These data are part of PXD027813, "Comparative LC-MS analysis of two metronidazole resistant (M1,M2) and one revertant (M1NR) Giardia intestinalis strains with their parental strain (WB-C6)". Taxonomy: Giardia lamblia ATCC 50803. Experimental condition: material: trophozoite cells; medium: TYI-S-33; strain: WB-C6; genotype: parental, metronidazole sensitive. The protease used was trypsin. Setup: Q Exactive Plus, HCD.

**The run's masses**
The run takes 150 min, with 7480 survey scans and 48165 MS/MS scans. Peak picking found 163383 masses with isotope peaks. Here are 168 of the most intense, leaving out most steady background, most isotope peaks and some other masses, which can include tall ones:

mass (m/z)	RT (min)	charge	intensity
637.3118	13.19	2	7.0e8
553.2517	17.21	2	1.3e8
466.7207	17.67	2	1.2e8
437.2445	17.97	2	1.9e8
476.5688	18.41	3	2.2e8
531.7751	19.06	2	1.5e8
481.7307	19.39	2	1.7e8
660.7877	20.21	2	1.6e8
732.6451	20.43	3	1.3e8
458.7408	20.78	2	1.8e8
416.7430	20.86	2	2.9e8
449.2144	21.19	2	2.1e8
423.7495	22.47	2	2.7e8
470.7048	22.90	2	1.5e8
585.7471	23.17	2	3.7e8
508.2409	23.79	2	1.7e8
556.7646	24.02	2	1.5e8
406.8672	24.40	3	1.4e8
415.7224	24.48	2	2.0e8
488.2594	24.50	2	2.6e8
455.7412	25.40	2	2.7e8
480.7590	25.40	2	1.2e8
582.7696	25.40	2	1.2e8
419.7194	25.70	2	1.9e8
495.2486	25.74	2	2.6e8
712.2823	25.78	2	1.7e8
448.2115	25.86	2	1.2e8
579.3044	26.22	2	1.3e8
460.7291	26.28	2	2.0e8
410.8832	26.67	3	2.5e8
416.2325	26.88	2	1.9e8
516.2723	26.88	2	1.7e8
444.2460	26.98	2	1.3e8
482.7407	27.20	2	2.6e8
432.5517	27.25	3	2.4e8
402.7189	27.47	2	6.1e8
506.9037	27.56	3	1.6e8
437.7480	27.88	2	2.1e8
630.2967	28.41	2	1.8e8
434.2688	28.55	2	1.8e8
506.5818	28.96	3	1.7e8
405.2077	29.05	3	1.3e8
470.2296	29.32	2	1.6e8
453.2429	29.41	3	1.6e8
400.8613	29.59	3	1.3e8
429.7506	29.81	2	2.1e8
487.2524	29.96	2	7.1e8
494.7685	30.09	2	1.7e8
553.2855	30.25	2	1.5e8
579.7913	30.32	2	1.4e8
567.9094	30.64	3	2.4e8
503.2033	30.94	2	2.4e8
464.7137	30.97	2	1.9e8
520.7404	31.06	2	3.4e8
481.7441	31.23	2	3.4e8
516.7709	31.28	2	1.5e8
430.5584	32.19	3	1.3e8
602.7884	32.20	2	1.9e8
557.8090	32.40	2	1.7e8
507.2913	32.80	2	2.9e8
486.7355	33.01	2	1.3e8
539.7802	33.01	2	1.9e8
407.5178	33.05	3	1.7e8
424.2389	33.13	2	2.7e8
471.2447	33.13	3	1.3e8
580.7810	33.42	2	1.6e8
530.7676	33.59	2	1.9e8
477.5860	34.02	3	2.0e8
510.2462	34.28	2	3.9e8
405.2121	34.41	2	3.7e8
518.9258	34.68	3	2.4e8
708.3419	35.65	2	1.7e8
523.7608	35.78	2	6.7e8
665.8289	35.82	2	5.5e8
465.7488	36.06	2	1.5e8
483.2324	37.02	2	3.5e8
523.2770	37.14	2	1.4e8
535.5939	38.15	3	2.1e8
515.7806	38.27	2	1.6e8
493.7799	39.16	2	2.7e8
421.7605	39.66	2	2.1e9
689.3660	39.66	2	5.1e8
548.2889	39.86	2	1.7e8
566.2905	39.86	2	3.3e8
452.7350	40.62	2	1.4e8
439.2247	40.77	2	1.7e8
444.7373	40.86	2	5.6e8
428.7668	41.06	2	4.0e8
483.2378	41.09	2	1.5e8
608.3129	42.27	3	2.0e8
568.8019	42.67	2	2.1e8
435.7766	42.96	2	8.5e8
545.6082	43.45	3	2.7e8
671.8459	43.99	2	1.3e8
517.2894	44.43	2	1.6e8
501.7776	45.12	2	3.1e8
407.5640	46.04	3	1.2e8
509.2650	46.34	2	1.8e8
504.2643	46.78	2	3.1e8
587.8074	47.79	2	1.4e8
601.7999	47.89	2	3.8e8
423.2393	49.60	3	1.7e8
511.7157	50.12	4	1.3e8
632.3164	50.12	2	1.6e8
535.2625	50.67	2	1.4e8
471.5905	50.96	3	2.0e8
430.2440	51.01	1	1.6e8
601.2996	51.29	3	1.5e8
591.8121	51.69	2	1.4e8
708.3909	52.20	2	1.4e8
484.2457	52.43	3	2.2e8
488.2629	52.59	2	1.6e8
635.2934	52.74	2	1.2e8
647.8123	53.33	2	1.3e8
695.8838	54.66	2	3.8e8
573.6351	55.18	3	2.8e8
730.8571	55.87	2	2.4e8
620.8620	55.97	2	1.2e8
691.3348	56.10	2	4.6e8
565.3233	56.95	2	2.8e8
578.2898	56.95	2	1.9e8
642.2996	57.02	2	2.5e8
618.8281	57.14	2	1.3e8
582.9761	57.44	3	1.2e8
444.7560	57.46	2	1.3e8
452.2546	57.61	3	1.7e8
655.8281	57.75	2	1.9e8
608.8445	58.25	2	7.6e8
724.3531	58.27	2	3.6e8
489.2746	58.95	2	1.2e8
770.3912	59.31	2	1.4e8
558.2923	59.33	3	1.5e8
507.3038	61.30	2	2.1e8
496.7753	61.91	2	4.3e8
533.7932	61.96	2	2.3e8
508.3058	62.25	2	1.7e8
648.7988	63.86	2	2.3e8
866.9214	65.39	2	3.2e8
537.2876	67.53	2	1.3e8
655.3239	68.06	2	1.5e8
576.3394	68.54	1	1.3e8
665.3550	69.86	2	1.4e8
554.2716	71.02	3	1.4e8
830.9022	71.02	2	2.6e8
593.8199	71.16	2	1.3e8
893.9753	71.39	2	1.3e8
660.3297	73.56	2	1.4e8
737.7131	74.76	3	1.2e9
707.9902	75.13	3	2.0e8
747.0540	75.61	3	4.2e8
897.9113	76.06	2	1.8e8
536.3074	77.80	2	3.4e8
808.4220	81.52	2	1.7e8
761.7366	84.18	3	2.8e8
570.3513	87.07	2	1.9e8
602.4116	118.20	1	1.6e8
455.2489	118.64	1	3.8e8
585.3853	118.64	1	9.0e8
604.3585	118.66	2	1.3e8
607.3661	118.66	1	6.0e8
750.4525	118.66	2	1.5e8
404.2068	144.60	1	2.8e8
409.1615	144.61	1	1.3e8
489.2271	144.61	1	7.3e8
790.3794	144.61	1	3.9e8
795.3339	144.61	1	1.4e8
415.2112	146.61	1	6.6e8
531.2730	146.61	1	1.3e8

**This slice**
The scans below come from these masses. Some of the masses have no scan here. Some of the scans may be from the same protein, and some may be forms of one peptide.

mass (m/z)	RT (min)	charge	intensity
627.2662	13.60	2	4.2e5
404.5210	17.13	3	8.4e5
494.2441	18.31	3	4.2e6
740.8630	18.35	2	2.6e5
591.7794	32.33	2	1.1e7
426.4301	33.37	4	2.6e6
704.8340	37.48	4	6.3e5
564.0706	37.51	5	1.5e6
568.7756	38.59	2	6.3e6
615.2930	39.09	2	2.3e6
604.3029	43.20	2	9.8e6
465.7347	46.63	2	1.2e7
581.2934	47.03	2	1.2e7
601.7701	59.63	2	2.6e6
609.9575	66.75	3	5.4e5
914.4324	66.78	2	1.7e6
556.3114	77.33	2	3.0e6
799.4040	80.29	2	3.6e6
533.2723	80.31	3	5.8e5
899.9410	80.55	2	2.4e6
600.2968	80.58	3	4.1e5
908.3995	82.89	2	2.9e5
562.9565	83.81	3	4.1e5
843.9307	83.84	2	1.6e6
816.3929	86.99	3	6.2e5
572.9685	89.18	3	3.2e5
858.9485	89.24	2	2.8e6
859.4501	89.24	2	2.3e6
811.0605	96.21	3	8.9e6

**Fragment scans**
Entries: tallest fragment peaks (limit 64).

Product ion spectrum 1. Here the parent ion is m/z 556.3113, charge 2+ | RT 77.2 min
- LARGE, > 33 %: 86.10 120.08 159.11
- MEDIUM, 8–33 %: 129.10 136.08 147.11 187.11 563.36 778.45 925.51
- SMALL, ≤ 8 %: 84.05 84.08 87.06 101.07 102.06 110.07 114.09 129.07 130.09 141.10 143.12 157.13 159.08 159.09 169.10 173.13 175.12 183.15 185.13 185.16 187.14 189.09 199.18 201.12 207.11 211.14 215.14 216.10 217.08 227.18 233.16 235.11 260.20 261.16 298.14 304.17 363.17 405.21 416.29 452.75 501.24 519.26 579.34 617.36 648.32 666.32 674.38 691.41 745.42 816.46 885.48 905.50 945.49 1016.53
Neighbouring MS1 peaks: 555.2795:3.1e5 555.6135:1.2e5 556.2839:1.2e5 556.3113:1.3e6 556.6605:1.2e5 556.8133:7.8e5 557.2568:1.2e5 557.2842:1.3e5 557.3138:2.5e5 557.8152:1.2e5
Assignments:
- 147.11: y1 +K
- 260.20: y2 +I
- 416.29: y4 +GV
- 563.36: y5 +F
- 691.41: y6 +Q
- 778.45: y7 +S
- 925.51: y8 +F
- 187.11: b2 +SV
- 129.10: y1-H2O
- 130.09: y1-NH3
- 674.38: y6-NH3
- 169.10: b2-H2O
- 159.11: a2
- 207.11: internal FS-CO
- 216.10: internal SQ
- 235.11: internal FS
- 304.17: internal FGV
- 363.17: internal FSQ
- 84.05: Imm-Q-NH3
- 84.08: Imm-K-NH3
- 86.10: Imm-L/I
- 101.07: Imm-Q
- 120.08: Imm-F
Best candidate: SVFSQFGVIK
Probability correct: 99%
Other possibilities: none
From: La ribonucleoprotein (GL50803_009803, A8BQV2)

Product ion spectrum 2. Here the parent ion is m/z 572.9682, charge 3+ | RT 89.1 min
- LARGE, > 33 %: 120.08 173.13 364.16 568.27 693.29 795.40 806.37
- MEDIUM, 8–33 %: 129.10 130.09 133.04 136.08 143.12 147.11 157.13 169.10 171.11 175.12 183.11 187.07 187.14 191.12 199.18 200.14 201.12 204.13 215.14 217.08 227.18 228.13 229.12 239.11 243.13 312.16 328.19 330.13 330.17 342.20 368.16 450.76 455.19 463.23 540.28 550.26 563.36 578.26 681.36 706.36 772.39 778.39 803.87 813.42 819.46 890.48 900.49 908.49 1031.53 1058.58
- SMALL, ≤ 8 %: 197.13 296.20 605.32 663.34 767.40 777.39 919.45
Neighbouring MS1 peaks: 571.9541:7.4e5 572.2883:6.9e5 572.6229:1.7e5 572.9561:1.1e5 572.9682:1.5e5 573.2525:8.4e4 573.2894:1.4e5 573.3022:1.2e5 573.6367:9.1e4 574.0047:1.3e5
Assignments:
- 147.11: y1 +K
- 605.32: y5
- 706.36: y6 +T
- 819.46: y7 +L
- 890.48: y8 +A
- 1058.58: y10 +PA
- 201.12: b2 +SL
- 129.10: y1-H2O
- 130.09: y1-NH3
- 183.11: b2-H2O
- 173.13: a2
Best candidate: SLSELEPAALTEELSK
Probability correct: 90%
Other possibilities: none
From: La ribonucleoprotein (GL50803_009803, A8BQV2)

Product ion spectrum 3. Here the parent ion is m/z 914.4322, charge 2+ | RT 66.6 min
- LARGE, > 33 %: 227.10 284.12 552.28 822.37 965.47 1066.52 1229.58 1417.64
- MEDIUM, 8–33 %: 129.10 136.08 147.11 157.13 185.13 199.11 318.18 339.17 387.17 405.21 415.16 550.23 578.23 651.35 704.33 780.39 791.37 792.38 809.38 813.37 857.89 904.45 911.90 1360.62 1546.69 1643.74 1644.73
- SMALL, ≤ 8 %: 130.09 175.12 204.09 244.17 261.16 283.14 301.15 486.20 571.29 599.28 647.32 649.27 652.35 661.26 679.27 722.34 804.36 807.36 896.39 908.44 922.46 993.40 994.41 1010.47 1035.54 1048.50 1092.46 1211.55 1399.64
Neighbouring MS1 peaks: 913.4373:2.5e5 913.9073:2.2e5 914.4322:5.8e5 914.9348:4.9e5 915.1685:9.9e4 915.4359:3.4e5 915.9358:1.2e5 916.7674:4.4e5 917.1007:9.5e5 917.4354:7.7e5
Assignments:
- 147.11: y1 +K
- 261.16: y2 +N
- 318.18: y3 +G
- 405.21: y4 +S
- 552.28: y5 +F
- 651.35: y6 +V
- 780.39: y7 +E
- 908.44: y8 +Q
- 965.47: y9 +G
- 1066.52: y10 +T
- 1229.58: y11 +Y
- 1360.62: y12 +M
- 1417.64: y13 +G
- 1546.69: y14 +E
- 1643.74: y15 +P
- 822.37: y15^2
- 857.89: y16^2 +A
- 185.13: b2 +IA
- 599.28: b6
- 129.10: y1-H2O
- 130.09: y1-NH3
- 301.15: y3-NH3
- 1048.50: y10-H2O
- 1399.64: y13-H2O
- 813.37: y15-H2O^2
- 157.13: a2
- 571.29: a6
- 199.11: internal PE-CO
- 227.10: internal PE
- 284.12: internal PEG
- 415.16: internal PEGM
- 578.23: internal PEGMY
- 679.27: internal PEGMYT
- 136.08: Imm-Y
Best candidate: IAPEGMYTGQEVFSGNK
Probability correct: 99%
Other possibilities: none
From: Ribosomal protein L8 (GL50803_0016086, E2RTN4)

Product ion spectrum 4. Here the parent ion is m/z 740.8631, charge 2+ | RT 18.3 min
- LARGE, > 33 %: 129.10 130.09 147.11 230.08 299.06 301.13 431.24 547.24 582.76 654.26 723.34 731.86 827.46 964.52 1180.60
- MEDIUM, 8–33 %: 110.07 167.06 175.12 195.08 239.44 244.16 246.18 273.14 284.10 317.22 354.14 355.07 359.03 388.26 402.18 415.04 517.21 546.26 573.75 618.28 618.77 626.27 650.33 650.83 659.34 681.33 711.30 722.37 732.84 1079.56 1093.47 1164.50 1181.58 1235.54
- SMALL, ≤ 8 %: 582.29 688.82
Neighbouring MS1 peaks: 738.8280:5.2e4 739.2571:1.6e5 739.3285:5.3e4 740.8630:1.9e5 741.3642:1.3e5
Assignments:
- 147.11: y1 +K
- 246.18: y2 +V
- 317.22: y3 +A
- 388.26: y4 +A
- 827.46: y9
- 964.52: y10 +H
- 1079.56: y11 +D
- 1180.60: y12 +T
- 659.34: y13^2 +H
- 301.13: b2 +YH
- 402.18: b3 +T
- 517.21: b4 +D
- 654.26: b5 +H
- 1093.47: b10
- 547.24: b10^2
- 1164.50: b11 +A
- 582.76: b11^2
- 1235.54: b12 +A
- 618.28: b12^2
- 129.10: y1-H2O
- 130.09: y1-NH3
- 582.29: y12-NH3^2
- 650.33: y13-H2O^2
- 650.83: y13-NH3^2
- 573.75: b11-H2O^2
- 273.14: a2
- 626.27: a5
- 731.86: parent-H2O^2
- 354.14: internal HTD
- 110.07: Imm-H
Best candidate: YHTDHPAAAEAAVK
Probability correct: 99%
Other possibilities: none
From: La ribonucleoprotein (GL50803_009803, A8BQV2)

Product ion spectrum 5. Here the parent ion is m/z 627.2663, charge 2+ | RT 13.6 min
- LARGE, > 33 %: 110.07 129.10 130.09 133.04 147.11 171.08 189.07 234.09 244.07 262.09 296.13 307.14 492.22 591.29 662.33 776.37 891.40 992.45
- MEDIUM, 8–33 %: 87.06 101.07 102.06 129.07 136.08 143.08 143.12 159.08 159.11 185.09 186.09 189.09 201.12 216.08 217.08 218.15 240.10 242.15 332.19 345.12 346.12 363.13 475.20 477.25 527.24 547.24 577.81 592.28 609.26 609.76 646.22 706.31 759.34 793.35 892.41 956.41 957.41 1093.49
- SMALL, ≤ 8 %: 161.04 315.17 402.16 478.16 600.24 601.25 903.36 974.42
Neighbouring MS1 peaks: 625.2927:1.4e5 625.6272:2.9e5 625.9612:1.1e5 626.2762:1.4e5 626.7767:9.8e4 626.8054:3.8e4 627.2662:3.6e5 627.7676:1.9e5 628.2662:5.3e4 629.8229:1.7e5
Assignments:
- 147.11: y1 +K
- 218.15: y2 +A
- 332.19: y3 +N
- 492.22: y4 +C(cam)
- 591.29: y5 +V
- 662.33: y6 +A
- 776.37: y7 +N
- 891.40: y8 +D
- 992.45: y9 +T
- 1093.49: y10 +T
- 262.09: b2 +C(cam)T
- 363.13: b3 +T
- 478.16: b4 +D
- 129.10: y1-H2O
- 130.09: y1-NH3
- 201.12: y2-NH3
- 315.17: y3-NH3
- 475.20: y4-NH3
- 759.34: y7-NH3
- 974.42: y9-H2O
- 244.07: b2-H2O
- 345.12: b3-H2O
- 646.22: b6-NH3
- 133.04: a1
- 234.09: a2
- 186.09: internal NA
- 189.09: internal TD-CO
- 217.08: internal TD
- 346.12: internal C(cam)NA
- 402.16: internal TDNA
- 87.06: Imm-N
Best candidate: C(cam)TTDNAVC(cam)NAK
Probability correct: 99%
Other possibilities: none
From: VSP (GL50803_00134710, A8BV90)

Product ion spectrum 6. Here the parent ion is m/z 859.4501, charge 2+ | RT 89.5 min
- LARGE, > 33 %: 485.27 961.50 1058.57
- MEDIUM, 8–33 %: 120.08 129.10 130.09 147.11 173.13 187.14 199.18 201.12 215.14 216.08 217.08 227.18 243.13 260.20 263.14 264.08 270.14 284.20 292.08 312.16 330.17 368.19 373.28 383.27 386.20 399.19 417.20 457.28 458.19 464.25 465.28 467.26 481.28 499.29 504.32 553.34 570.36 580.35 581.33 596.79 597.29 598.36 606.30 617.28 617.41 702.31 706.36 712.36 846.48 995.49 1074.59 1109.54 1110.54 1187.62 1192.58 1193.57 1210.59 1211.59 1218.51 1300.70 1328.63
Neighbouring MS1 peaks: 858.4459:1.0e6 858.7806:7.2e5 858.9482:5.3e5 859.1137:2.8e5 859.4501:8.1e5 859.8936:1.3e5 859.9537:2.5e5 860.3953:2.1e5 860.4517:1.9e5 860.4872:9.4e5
Assignments:
- 147.11: y1 +K
- 706.36: y6
- 1058.57: y10
- 1187.62: y11 +E
- 1300.70: y12 +L
- 201.12: b2 +SL
- 417.20: b4 +SE
- 129.10: y1-H2O
- 130.09: y1-NH3
- 270.14: b3-H2O
- 399.19: b4-H2O
- 173.13: a2
- 312.16: internal LSE-H2O
- 330.17: internal LSE
Best candidate: SLSELEPAALTEELSK as its M+1 isotope
Probability correct: 90%
Other possibilities: none
From: La ribonucleoprotein (GL50803_009803, A8BQV2)

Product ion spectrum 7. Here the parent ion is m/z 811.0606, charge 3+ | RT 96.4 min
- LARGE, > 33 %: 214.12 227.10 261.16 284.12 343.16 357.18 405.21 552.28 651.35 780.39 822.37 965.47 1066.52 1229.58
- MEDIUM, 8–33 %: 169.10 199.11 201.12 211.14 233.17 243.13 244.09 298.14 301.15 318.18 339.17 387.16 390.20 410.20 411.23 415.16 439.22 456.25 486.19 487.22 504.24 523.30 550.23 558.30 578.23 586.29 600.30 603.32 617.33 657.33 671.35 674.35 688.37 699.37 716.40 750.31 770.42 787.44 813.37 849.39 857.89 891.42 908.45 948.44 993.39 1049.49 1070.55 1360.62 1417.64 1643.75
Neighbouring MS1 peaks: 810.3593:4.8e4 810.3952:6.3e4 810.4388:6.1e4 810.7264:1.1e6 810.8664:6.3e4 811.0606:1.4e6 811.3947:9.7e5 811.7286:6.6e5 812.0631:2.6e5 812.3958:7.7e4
Assignments:
- 261.16: y2 +NK
- 318.18: y3 +G
- 405.21: y4 +S
- 552.28: y5 +F
- 651.35: y6 +V
- 780.39: y7 +E
- 908.45: y8 +Q
- 965.47: y9 +G
- 1066.52: y10 +T
- 1229.58: y11 +Y
- 1360.62: y12 +M
- 1417.64: y13 +G
- 822.37: y15^2 +PE
- 857.89: y16^2 +A
- 214.12: b2 +VN
- 343.16: b3 +E
- 456.25: b4 +L
- 603.32: b5 +F
- 716.40: b6 +I
- 787.44: b7 +A
- 1070.55: b10 +PEG
- 301.15: y3-NH3
- 891.42: y8-NH3
- 948.44: y9-NH3
- 1049.49: y10-NH3
- 813.37: y15-H2O^2
- 849.39: y16-NH3^2
- 439.22: b4-NH3
- 586.29: b5-NH3
- 699.37: b6-NH3
- 169.10: internal AP
- 199.11: internal PE-CO
- 227.10: internal PE
- 243.13: internal EL
- 244.09: internal NE
- 284.12: internal PEG
- 298.14: internal APE
- 339.17: internal NEL-H2O
- 357.18: internal NEL
- 390.20: internal ELF
- 411.23: internal IAPE
- 415.16: internal PEGM
- 504.24: internal NELF
- 578.23: internal PEGMY
Best candidate: VNELFIAPEGMYTGQEVFSGNK as its M+1 isotope
Probability correct: 99%
Other possibilities: none
From: Ribosomal protein L8 (GL50803_0016086, E2RTN4)

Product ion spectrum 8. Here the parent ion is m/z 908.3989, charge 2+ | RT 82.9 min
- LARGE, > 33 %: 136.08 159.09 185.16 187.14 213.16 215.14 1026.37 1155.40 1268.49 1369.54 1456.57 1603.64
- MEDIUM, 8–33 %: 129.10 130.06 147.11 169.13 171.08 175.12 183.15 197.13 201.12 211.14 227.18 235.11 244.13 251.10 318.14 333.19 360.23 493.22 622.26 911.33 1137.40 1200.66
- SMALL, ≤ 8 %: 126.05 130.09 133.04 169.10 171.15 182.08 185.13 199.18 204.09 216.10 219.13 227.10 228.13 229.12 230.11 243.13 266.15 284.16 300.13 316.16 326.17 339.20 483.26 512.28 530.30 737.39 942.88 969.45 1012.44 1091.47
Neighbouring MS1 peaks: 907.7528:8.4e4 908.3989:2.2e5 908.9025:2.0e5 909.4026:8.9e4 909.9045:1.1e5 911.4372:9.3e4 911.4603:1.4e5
Assignments:
- 147.11: y1 +K
- 333.19: y2 +W
- 493.22: y3 +C(cam)
- 622.26: y4 +E
- 911.33: y6 +C(cam)E
- 1026.37: y7 +D
- 1155.40: y8 +E
- 1268.49: y9 +L
- 1369.54: y10 +T
- 1456.57: y11 +S
- 1603.64: y12 +F
- 213.16: b2 +IV
- 360.23: b3 +F
- 129.10: y1-H2O
- 130.09: y1-NH3
- 316.16: y2-NH3
- 1137.40: y8-H2O
- 530.30: b5-H2O
- 185.16: a2
- 187.14: internal TL-CO
- 197.13: internal TL-H2O
- 215.14: internal TL
- 235.11: internal FS
- 243.13: internal LE
- 133.04: Imm-C(cam)
- 159.09: Imm-W
Best candidate: IVFSTLEDC(cam)EEC(cam)WK
Probability correct: 99%
Other possibilities: none
From: La ribonucleoprotein (GL50803_009803, A8BQV2)

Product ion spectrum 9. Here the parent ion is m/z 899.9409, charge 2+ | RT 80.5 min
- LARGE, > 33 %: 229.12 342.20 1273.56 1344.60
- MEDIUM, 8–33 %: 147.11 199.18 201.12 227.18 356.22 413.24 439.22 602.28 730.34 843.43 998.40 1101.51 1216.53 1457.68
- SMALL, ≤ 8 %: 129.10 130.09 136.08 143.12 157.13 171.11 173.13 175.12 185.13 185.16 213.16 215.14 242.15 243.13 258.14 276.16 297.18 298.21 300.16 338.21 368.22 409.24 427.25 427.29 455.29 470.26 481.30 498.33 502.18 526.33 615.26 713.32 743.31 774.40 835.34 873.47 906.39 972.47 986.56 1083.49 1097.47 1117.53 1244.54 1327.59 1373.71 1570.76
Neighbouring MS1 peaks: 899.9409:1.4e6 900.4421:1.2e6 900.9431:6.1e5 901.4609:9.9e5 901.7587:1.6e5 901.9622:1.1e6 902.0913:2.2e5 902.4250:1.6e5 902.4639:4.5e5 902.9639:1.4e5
Assignments:
- 147.11: y1 +K
- 276.16: y2 +E
- 439.22: y3 +Y
- 602.28: y4 +Y
- 730.34: y5 +Q
- 843.43: y6 +L
- 972.47: y7 +E
- 1101.51: y8 +E
- 1216.53: y9 +D
- 1273.56: y10 +G
- 1344.60: y11 +A
- 1457.68: y12 +L
- 1570.76: y13 +L
- 229.12: b2 +VE
- 342.20: b3 +L
- 455.29: b4 +L
- 526.33: b5 +A
- 129.10: y1-H2O
- 130.09: y1-NH3
- 258.14: y2-H2O
- 713.32: y5-NH3
- 1083.49: y8-H2O
- 201.12: a2
- 427.29: a4
- 498.33: a5
- 157.13: internal LA-CO
- 185.13: internal LA
- 199.18: internal LL-CO
- 215.14: internal EL-CO
- 227.18: internal LL
- 242.15: internal LQ
- 243.13: internal EL
- 298.21: internal LLA
- 338.21: internal ELL-H2O
- 356.22: internal ELL
- 427.25: internal ELLA
- 136.08: Imm-Y
Best candidate: VELLAGDEELQYYEK
Probability correct: 99%
Other possibilities: none
From: La ribonucleoprotein (GL50803_009803, A8BQV2)

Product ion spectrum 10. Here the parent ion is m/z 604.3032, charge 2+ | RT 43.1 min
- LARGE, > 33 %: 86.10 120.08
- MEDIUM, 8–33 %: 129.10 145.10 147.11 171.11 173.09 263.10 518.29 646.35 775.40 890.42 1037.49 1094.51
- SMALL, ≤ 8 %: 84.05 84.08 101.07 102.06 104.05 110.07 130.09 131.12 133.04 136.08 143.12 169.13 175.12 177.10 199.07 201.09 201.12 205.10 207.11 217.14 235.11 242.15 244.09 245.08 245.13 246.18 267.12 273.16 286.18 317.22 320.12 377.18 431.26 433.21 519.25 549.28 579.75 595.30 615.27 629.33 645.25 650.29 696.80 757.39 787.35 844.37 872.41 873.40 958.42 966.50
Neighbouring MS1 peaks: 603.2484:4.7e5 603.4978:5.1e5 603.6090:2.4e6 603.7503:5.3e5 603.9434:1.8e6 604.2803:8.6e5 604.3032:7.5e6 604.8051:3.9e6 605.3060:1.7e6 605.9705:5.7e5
Assignments:
- 147.11: y1 +K
- 246.18: y2 +V
- 317.22: y3 +A
- 431.26: y4 +N
- 518.29: y5 +S
- 646.35: y6 +Q
- 775.40: y7 +E
- 890.42: y8 +D
- 1037.49: y9 +F
- 519.25: y9^2
- 1094.51: y10 +G
- 171.11: b2 +LG
- 433.21: b4 +FD
- 129.10: y1-H2O
- 130.09: y1-NH3
- 629.33: y6-NH3
- 757.39: y7-H2O
- 872.41: y8-H2O
- 873.40: y8-NH3
- 143.12: a2
- 595.30: parent-H2O^2
- 177.10: internal GF-CO
- 205.10: internal GF
- 235.11: internal FD-CO
- 245.08: internal DE
- 263.10: internal FD
- 320.12: internal GFD
- 84.05: Imm-E-H2O
- 84.08: Imm-K-NH3
- 86.10: Imm-L/I
- 101.07: Imm-Q
- 102.06: Imm-E
- 120.08: Imm-F
Best candidate: LGFDEQSNAVK
Probability correct: 99%
Other possibilities: none
From: La ribonucleoprotein (GL50803_009803, A8BQV2)

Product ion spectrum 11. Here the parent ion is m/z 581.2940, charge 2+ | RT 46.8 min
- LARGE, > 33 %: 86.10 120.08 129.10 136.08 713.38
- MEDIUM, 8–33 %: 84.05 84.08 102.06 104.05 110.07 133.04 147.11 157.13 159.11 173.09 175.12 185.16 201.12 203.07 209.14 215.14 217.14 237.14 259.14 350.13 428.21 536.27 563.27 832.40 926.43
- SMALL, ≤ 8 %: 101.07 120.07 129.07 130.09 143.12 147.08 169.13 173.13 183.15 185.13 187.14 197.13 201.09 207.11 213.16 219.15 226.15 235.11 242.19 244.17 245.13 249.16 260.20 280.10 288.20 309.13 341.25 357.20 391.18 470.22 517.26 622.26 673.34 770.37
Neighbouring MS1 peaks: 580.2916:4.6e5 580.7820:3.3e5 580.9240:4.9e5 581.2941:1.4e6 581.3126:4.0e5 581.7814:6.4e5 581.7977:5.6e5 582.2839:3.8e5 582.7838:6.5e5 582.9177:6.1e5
Assignments:
- 147.11: y1 +K
- 244.17: y2 +P
- 517.26: y5 +SDA
- 713.38: y7 +PV
- 357.20: y7^2
- 203.07: b2 +SD
- 350.13: b3 +F
- 129.10: y1-H2O
- 130.09: y1-NH3
- 226.15: y2-H2O
- 470.22: internal PVSDA
- 84.08: Imm-K-NH3
- 120.08: Imm-F
Best candidate: SDFVPVSDAPK
Probability correct: 99%
Other possibilities: none
From: La ribonucleoprotein (GL50803_009803, A8BQV2)

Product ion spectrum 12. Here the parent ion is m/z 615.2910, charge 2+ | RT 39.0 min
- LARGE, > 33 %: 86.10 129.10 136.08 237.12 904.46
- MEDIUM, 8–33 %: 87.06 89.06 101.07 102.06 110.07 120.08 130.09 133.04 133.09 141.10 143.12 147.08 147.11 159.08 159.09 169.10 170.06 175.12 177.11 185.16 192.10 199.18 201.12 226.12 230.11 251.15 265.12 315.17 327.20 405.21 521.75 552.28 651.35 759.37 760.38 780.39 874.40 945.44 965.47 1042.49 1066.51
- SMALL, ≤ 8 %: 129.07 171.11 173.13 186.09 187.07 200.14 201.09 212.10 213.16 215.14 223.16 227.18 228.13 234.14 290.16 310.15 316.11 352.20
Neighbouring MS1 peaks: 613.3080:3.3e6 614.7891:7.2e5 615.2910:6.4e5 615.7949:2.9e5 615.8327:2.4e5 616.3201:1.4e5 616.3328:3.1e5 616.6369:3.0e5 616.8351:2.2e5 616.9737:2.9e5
Compared with scan 3, the neutral mass is about 598.28 Da lighter. Shared peaks include that scan's y1, y4, y5, y6, y7, y9 and y10.
Assignments:
- 147.11: y1 +K
- 405.21: y4 +SGN
- 552.28: y5 +F
- 651.35: y6 +V
- 780.39: y7 +E
- 965.47: y9 +GQ
- 1066.51: y10 +T
- 265.12: b2 +YT
- 129.10: y1-H2O
- 130.09: y1-NH3
- 237.12: a2
- 87.06: Imm-N
- 101.07: Imm-Q
- 102.06: Imm-E
- 120.08: Imm-F
- 136.08: Imm-Y
Best candidate: YTGQEVFSGNK
Probability correct: 99%
Other possibilities: none
From: Ribosomal protein L8 (GL50803_0016086, E2RTN4)

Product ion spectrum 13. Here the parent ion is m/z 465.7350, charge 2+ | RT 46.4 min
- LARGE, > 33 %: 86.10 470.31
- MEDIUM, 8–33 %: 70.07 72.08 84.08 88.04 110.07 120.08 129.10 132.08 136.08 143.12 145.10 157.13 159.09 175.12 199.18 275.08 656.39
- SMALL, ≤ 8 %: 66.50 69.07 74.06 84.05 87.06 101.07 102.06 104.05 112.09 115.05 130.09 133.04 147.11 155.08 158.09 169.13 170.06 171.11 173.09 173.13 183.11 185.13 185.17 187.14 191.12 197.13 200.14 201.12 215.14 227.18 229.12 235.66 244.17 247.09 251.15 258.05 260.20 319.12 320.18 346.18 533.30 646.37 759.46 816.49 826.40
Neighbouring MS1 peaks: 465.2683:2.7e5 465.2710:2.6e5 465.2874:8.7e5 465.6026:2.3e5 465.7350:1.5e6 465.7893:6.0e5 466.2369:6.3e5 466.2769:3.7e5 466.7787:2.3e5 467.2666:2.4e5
Assignments:
- 175.12: y1 +R
- 470.31: y4 +PVV
- 235.66: y4^2
- 656.39: y5 +W
- 275.08: b2 +NC(cam)
- 158.09: y1-NH3
- 320.18: y5-NH3^2
- 258.05: b2-NH3
- 87.06: a1
- 247.09: a2
- 70.07: Imm-P
- 72.08: Imm-V
- 112.09: Imm-R-NH3
- 133.04: Imm-C(cam)
- 159.09: Imm-W
Best candidate: NC(cam)WPVVR
Probability correct: 95%
Other possibilities: none
From: Ribosomal protein L8 (GL50803_0016086, E2RTN4)

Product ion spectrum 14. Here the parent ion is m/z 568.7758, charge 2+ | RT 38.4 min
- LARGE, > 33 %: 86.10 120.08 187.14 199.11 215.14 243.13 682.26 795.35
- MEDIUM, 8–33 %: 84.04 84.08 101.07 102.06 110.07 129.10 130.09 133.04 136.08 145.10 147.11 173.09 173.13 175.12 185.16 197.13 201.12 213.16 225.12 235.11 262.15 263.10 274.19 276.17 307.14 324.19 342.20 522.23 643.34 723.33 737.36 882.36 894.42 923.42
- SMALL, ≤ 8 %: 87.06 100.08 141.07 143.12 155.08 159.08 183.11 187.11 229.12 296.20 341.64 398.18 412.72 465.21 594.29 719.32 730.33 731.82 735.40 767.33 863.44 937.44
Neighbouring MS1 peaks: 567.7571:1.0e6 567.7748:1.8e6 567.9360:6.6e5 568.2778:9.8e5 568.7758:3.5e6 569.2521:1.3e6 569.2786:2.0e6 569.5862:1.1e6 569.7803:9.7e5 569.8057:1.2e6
Assignments:
- 147.11: y1 +K
- 307.14: y2 +C(cam)
- 465.21: y4 +GT
- 522.23: y5 +G
- 682.26: y6 +C(cam)
- 341.64: y6^2
- 795.35: y7 +L
- 398.18: y7^2
- 894.42: y8 +V
- 243.13: b2 +EL
- 342.20: b3 +V
- 129.10: y1-H2O
- 130.09: y1-NH3
- 225.12: b2-H2O
- 324.19: b3-H2O
- 102.06: a1
- 215.14: a2
- 141.07: internal GT-H2O
- 159.08: internal GT
- 185.16: internal LV-CO
- 213.16: internal LV
- 84.04: Imm-E-H2O
- 84.08: Imm-K-NH3
- 86.10: Imm-L/I
- 133.04: Imm-C(cam)
Best candidate: ELVLC(cam)GGTC(cam)K
Probability correct: 99%
Other possibilities: none
From: La ribonucleoprotein (GL50803_009803, A8BQV2)

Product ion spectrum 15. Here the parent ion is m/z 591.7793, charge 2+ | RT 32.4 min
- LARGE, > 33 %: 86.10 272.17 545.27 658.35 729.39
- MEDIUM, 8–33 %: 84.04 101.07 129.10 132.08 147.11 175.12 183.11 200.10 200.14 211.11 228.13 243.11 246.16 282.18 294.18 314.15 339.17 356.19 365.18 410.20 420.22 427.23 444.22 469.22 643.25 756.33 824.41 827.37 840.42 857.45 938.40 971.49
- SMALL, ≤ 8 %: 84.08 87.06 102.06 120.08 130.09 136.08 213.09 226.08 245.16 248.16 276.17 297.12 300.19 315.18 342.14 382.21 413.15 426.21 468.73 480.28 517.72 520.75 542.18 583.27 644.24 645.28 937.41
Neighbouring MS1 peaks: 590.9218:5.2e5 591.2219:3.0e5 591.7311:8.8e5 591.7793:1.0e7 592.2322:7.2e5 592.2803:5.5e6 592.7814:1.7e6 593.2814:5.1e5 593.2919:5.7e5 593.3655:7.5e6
Assignments: none made
Best candidate: unknown

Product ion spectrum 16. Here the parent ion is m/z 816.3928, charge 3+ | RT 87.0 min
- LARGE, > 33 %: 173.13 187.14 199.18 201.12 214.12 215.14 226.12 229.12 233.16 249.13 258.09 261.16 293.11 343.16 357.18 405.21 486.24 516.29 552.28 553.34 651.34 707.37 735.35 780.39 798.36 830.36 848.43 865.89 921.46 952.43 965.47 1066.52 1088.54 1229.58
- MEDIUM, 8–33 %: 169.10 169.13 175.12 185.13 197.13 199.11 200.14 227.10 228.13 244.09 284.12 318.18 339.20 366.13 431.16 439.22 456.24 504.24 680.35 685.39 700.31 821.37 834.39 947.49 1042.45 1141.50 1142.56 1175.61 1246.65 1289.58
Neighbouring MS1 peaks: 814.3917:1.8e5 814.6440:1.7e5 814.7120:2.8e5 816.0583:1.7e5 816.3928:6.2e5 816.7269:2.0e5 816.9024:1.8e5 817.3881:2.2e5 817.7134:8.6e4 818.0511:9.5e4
Assignments:
- 261.16: y2 +NK
- 318.18: y3 +G
- 405.21: y4 +S
- 552.28: y5 +F
- 651.34: y6 +V
- 780.39: y7 +E
- 965.47: y9 +GQ
- 1066.52: y10 +T
- 1229.58: y11 +Y
- 830.36: y15^2
- 865.89: y16^2 +A
- 214.12: b2 +VN
- 343.16: b3 +E
- 456.24: b4 +L
- 821.37: y15-H2O^2
- 439.22: b4-NH3
- 284.12: internal PEG
- 357.18: internal NEL
- 431.16: internal PEGM(ox)
- 504.24: internal NELF
Best candidate: VNELFIAPEGM(ox)YTGQEVFSGNK as its M+1 isotope
Probability correct: 99%
Other possibilities: none
From: Ribosomal protein L8 (GL50803_0016086, E2RTN4)

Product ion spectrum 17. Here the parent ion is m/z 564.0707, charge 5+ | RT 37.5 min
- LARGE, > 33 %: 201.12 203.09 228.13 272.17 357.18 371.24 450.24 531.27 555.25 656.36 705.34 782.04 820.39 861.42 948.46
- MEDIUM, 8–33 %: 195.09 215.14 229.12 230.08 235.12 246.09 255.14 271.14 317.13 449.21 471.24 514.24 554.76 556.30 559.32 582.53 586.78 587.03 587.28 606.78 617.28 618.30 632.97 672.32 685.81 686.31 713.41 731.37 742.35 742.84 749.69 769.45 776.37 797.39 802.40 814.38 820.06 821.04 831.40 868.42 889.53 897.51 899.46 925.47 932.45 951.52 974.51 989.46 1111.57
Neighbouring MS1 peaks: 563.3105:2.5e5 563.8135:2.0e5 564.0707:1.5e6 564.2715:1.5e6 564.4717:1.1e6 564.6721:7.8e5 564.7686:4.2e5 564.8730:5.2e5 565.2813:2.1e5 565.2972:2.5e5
Assignments:
- 272.17: y2 +PR
- 371.24: y3 +V
- 531.27: y4 +C(cam)
- 618.30: y5 +S
- 705.34: y6 +S
- 861.42: y8 +GV
- 974.51: y9 +I
- 1111.57: y10 +H
- 831.40: y16^2
- 948.46: y18^2 +PH
- 749.69: y21^3 +VDH
- 782.04: y22^3 +P
- 820.06: y23^3 +N
- 228.13: b3 +GVA
- 606.78: b12^2
- 255.14: y2-NH3
- 317.13: internal AMN
- 449.21: internal PVDH
- 820.39: y23^3 13C
Best candidate: GVAMNPVDHPHGGGNHQHIGVSSC(cam)VPR
Probability correct: 99%
Other possibilities: none
From: Ribosomal protein L8 (GL50803_0016086, E2RTN4)
Another precursor seems to contribute: NDPAGDAEALR/2 at m/z 564.77, with b2 230.08, y5 559.32, y7 731.37, y8 802.40, y9 899.46

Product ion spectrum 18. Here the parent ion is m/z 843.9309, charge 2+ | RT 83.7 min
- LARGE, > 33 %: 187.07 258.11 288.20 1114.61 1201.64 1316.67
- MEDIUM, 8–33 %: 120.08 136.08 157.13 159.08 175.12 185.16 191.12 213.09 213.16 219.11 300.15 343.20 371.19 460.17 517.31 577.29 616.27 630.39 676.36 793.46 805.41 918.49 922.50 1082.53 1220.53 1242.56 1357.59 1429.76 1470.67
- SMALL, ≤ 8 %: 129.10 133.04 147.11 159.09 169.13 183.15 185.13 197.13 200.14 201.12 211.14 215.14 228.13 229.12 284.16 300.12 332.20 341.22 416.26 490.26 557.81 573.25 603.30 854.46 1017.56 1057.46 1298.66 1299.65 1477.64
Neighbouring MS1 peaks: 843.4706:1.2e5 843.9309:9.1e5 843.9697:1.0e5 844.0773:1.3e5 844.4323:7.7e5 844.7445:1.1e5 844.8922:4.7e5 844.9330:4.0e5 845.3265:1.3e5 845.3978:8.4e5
Assignments:
- 175.12: y1 +R
- 288.20: y2 +L
- 490.26: y4 +SD
- 577.29: y5 +S
- 676.36: y6 +V
- 805.41: y7 +E
- 918.49: y8 +I
- 1017.56: y9 +V
- 1114.61: y10 +P
- 557.81: y10^2
- 1201.64: y11 +S
- 1316.67: y12 +D
- 1429.76: y13 +I
- 187.07: b2 +DA
- 258.11: b3 +A
- 371.19: b4 +I
- 573.25: b6 +DS
- 1298.66: y12-H2O
- 1299.65: y12-NH3
- 159.08: a2
- 343.20: a4
- 157.13: internal AI-CO
- 169.13: internal PV-CO
- 185.13: internal AI
- 185.16: internal VI-CO
- 197.13: internal PV
- 201.12: internal ID-CO
- 213.16: internal VI
- 229.12: internal ID
- 284.16: internal SPV
- 300.12: internal DSP
- 300.15: internal AID
Best candidate: DAAIDSPVIEVSSDLR
Probability correct: 99%
Other possibilities: none
From: La ribonucleoprotein (GL50803_009803, A8BQV2)

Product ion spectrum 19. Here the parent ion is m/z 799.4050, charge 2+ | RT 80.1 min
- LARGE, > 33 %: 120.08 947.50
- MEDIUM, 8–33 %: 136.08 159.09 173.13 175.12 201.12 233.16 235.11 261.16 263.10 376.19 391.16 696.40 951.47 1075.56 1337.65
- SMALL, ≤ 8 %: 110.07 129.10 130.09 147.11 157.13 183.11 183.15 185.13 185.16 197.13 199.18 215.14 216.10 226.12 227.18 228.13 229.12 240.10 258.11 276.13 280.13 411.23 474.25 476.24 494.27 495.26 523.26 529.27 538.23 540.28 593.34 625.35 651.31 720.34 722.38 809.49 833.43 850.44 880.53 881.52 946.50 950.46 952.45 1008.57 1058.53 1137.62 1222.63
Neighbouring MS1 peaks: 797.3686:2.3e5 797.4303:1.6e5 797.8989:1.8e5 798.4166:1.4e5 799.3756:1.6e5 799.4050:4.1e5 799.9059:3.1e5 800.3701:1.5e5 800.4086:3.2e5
Assignments:
- 175.12: y1 +R
- 494.27: y4 +GYV
- 593.34: y5 +V
- 722.38: y6 +E
- 850.44: y8 +GA
- 947.50: y9 +P
- 474.25: y9^2
- 1075.56: y10 +Q
- 1222.63: y11 +F
- 1337.65: y12 +D
- 261.16: b2 +FI
- 376.19: b3 +D
- 523.26: b4 +F
- 651.31: b5 +Q
- 833.43: y8-NH3
- 1058.53: y10-NH3
- 529.27: y10-H2O^2
- 233.16: a2
- 495.26: a4
- 201.12: internal ID-CO
- 226.12: internal QP
- 229.12: internal ID
- 235.11: internal DF-CO
- 240.10: internal GAE-H2O
- 258.11: internal GAE
- 263.10: internal DF
- 276.13: internal FQ
- 391.16: internal DFQ
- 120.08: Imm-F
- 136.08: Imm-Y
Best candidate: FIDFQPGAEVGYVR
Probability correct: 99%
Other possibilities: none
From: La ribonucleoprotein (GL50803_009803, A8BQV2)

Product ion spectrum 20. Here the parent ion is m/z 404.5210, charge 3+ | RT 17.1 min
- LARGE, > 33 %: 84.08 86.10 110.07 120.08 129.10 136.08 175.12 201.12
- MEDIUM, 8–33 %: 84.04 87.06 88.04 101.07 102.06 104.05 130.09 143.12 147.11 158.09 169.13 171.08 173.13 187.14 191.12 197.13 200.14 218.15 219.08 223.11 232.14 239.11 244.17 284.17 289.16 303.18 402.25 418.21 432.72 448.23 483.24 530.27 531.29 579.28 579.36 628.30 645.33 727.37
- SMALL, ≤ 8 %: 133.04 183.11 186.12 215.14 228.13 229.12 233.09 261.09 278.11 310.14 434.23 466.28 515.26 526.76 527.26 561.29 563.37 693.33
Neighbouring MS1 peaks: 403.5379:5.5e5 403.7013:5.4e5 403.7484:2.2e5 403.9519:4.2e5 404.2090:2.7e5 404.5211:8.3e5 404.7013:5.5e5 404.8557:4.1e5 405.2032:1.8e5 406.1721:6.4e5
Assignments:
- 147.11: y1 +K
- 284.17: y2 +H
- 727.37: y7
- 432.72: y8^2 +H
- 483.24: y9^2 +T
- 129.10: y1-H2O
- 130.09: y1-NH3
- 88.04: a1
- 219.08: a2
- 84.08: Imm-K-NH3
- 104.05: Imm-M
- 110.07: Imm-H
Best candidate: DMTHAADSVHK
Probability correct: 99%
Other possibilities: none
From: Ferrihemoglobin reductase (GL50803_0027747, A8BAF9)

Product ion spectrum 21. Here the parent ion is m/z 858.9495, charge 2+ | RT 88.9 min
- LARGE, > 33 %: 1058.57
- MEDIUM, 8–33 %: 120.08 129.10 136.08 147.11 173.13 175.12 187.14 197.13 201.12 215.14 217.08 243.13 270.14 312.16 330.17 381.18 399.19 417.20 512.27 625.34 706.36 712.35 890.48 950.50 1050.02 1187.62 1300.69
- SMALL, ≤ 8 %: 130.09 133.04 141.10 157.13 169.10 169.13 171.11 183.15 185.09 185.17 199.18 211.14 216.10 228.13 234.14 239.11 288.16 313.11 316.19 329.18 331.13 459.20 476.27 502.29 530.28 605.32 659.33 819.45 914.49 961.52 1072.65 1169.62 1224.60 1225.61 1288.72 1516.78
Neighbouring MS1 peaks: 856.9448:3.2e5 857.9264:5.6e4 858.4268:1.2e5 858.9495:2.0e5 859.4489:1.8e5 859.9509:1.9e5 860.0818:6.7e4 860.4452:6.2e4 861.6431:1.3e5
Same neutral mass as scan 2, at another charge and at about the same time. The peaks in common include that scan's b2, y1, y5, y6, y7, y8 and y10.
Assignments:
- 147.11: y1 +K
- 234.14: y2 +S
- 476.27: y4 +EL
- 605.32: y5 +E
- 706.36: y6 +T
- 819.45: y7 +L
- 890.48: y8 +A
- 961.52: y9 +A
- 1058.57: y10 +P
- 1187.62: y11 +E
- 1300.69: y12 +L
- 1516.78: y14 +SE
- 201.12: b2 +SL
- 288.16: b3 +S
- 417.20: b4 +E
- 530.28: b5 +L
- 659.33: b6 +E
- 129.10: y1-H2O
- 130.09: y1-NH3
- 1169.62: y11-H2O
- 270.14: b3-H2O
- 399.19: b4-H2O
- 512.27: b5-H2O
- 173.13: a2
- 502.29: a5
- 141.10: internal PA-CO
- 169.10: internal PA
- 187.14: internal LT-CO
- 197.13: internal LT-H2O
- 215.14: internal LT
- 217.08: internal SE
- 243.13: internal EL
- 312.16: internal LSE-H2O
- 330.17: internal LSE
Best candidate: SLSELEPAALTEELSK
Probability correct: 99%
Other possibilities: none
From: La ribonucleoprotein (GL50803_009803, A8BQV2)

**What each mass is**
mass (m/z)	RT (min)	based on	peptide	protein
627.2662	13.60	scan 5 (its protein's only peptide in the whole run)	C(cam)TTDNAVC(cam)NAK	VSP (A8BV90) (rests on one peptide)
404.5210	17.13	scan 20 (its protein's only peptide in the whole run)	DMTHAADSVHK	Ferrihemoglobin reductase (A8BAF9) (rests on one peptide)
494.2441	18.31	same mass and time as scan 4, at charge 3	YHTDHPAAAEAAVK	La ribonucleoprotein (A8BQV2)
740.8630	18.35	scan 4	YHTDHPAAAEAAVK	La ribonucleoprotein (A8BQV2)
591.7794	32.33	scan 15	unknown	-
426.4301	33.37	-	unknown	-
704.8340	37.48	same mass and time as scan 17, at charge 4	GVAMNPVDHPHGGGNHQHIGVSSC(cam)VPR	Ribosomal protein L8 (E2RTN4)
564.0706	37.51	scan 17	GVAMNPVDHPHGGGNHQHIGVSSC(cam)VPR	Ribosomal protein L8 (E2RTN4)
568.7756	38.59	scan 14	ELVLC(cam)GGTC(cam)K	La ribonucleoprotein (A8BQV2)
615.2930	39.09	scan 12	YTGQEVFSGNK	Ribosomal protein L8 (E2RTN4)
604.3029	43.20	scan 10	LGFDEQSNAVK	La ribonucleoprotein (A8BQV2)
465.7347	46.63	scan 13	NC(cam)WPVVR	Ribosomal protein L8 (E2RTN4)
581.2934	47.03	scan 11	SDFVPVSDAPK	La ribonucleoprotein (A8BQV2)
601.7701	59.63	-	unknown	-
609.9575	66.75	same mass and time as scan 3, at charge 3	IAPEGMYTGQEVFSGNK	Ribosomal protein L8 (E2RTN4)
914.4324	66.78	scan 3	IAPEGMYTGQEVFSGNK	Ribosomal protein L8 (E2RTN4)
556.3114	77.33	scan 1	SVFSQFGVIK	La ribonucleoprotein (A8BQV2)
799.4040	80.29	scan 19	FIDFQPGAEVGYVR	La ribonucleoprotein (A8BQV2)
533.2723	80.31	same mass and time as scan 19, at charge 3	FIDFQPGAEVGYVR	La ribonucleoprotein (A8BQV2)
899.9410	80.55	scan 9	VELLAGDEELQYYEK	La ribonucleoprotein (A8BQV2)
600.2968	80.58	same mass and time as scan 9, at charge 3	VELLAGDEELQYYEK	La ribonucleoprotein (A8BQV2)
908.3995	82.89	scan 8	IVFSTLEDC(cam)EEC(cam)WK	La ribonucleoprotein (A8BQV2)
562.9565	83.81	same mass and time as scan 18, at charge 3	DAAIDSPVIEVSSDLR	La ribonucleoprotein (A8BQV2)
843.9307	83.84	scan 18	DAAIDSPVIEVSSDLR	La ribonucleoprotein (A8BQV2)
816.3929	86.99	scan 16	VNELFIAPEGM(ox)YTGQEVFSGNK as its M+1 isotope	Ribosomal protein L8 (E2RTN4)
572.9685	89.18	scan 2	SLSELEPAALTEELSK	La ribonucleoprotein (A8BQV2)
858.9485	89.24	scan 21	SLSELEPAALTEELSK	La ribonucleoprotein (A8BQV2)
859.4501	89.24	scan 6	SLSELEPAALTEELSK as its M+1 isotope	La ribonucleoprotein (A8BQV2)
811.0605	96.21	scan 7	VNELFIAPEGMYTGQEVFSGNK as its M+1 isotope	Ribosomal protein L8 (E2RTN4)

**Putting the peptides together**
- Scans 1, 2, 4, 6, 8, 9, 10, 11, 14, 18, 19 and 21: 10 peptides of La ribonucleoprotein (GL50803_009803, A8BQV2). These scans cover residues 64-79, 144-157, 175-190, 233-254, 265-302 and 308-332 of its 348 residues.
- Scans 3, 7, 12, 13, 16 and 17: 5 peptides of Ribosomal protein L8 (GL50803_0016086, E2RTN4). These scans cover residues 72-93 and 194-227 of its 251 residues.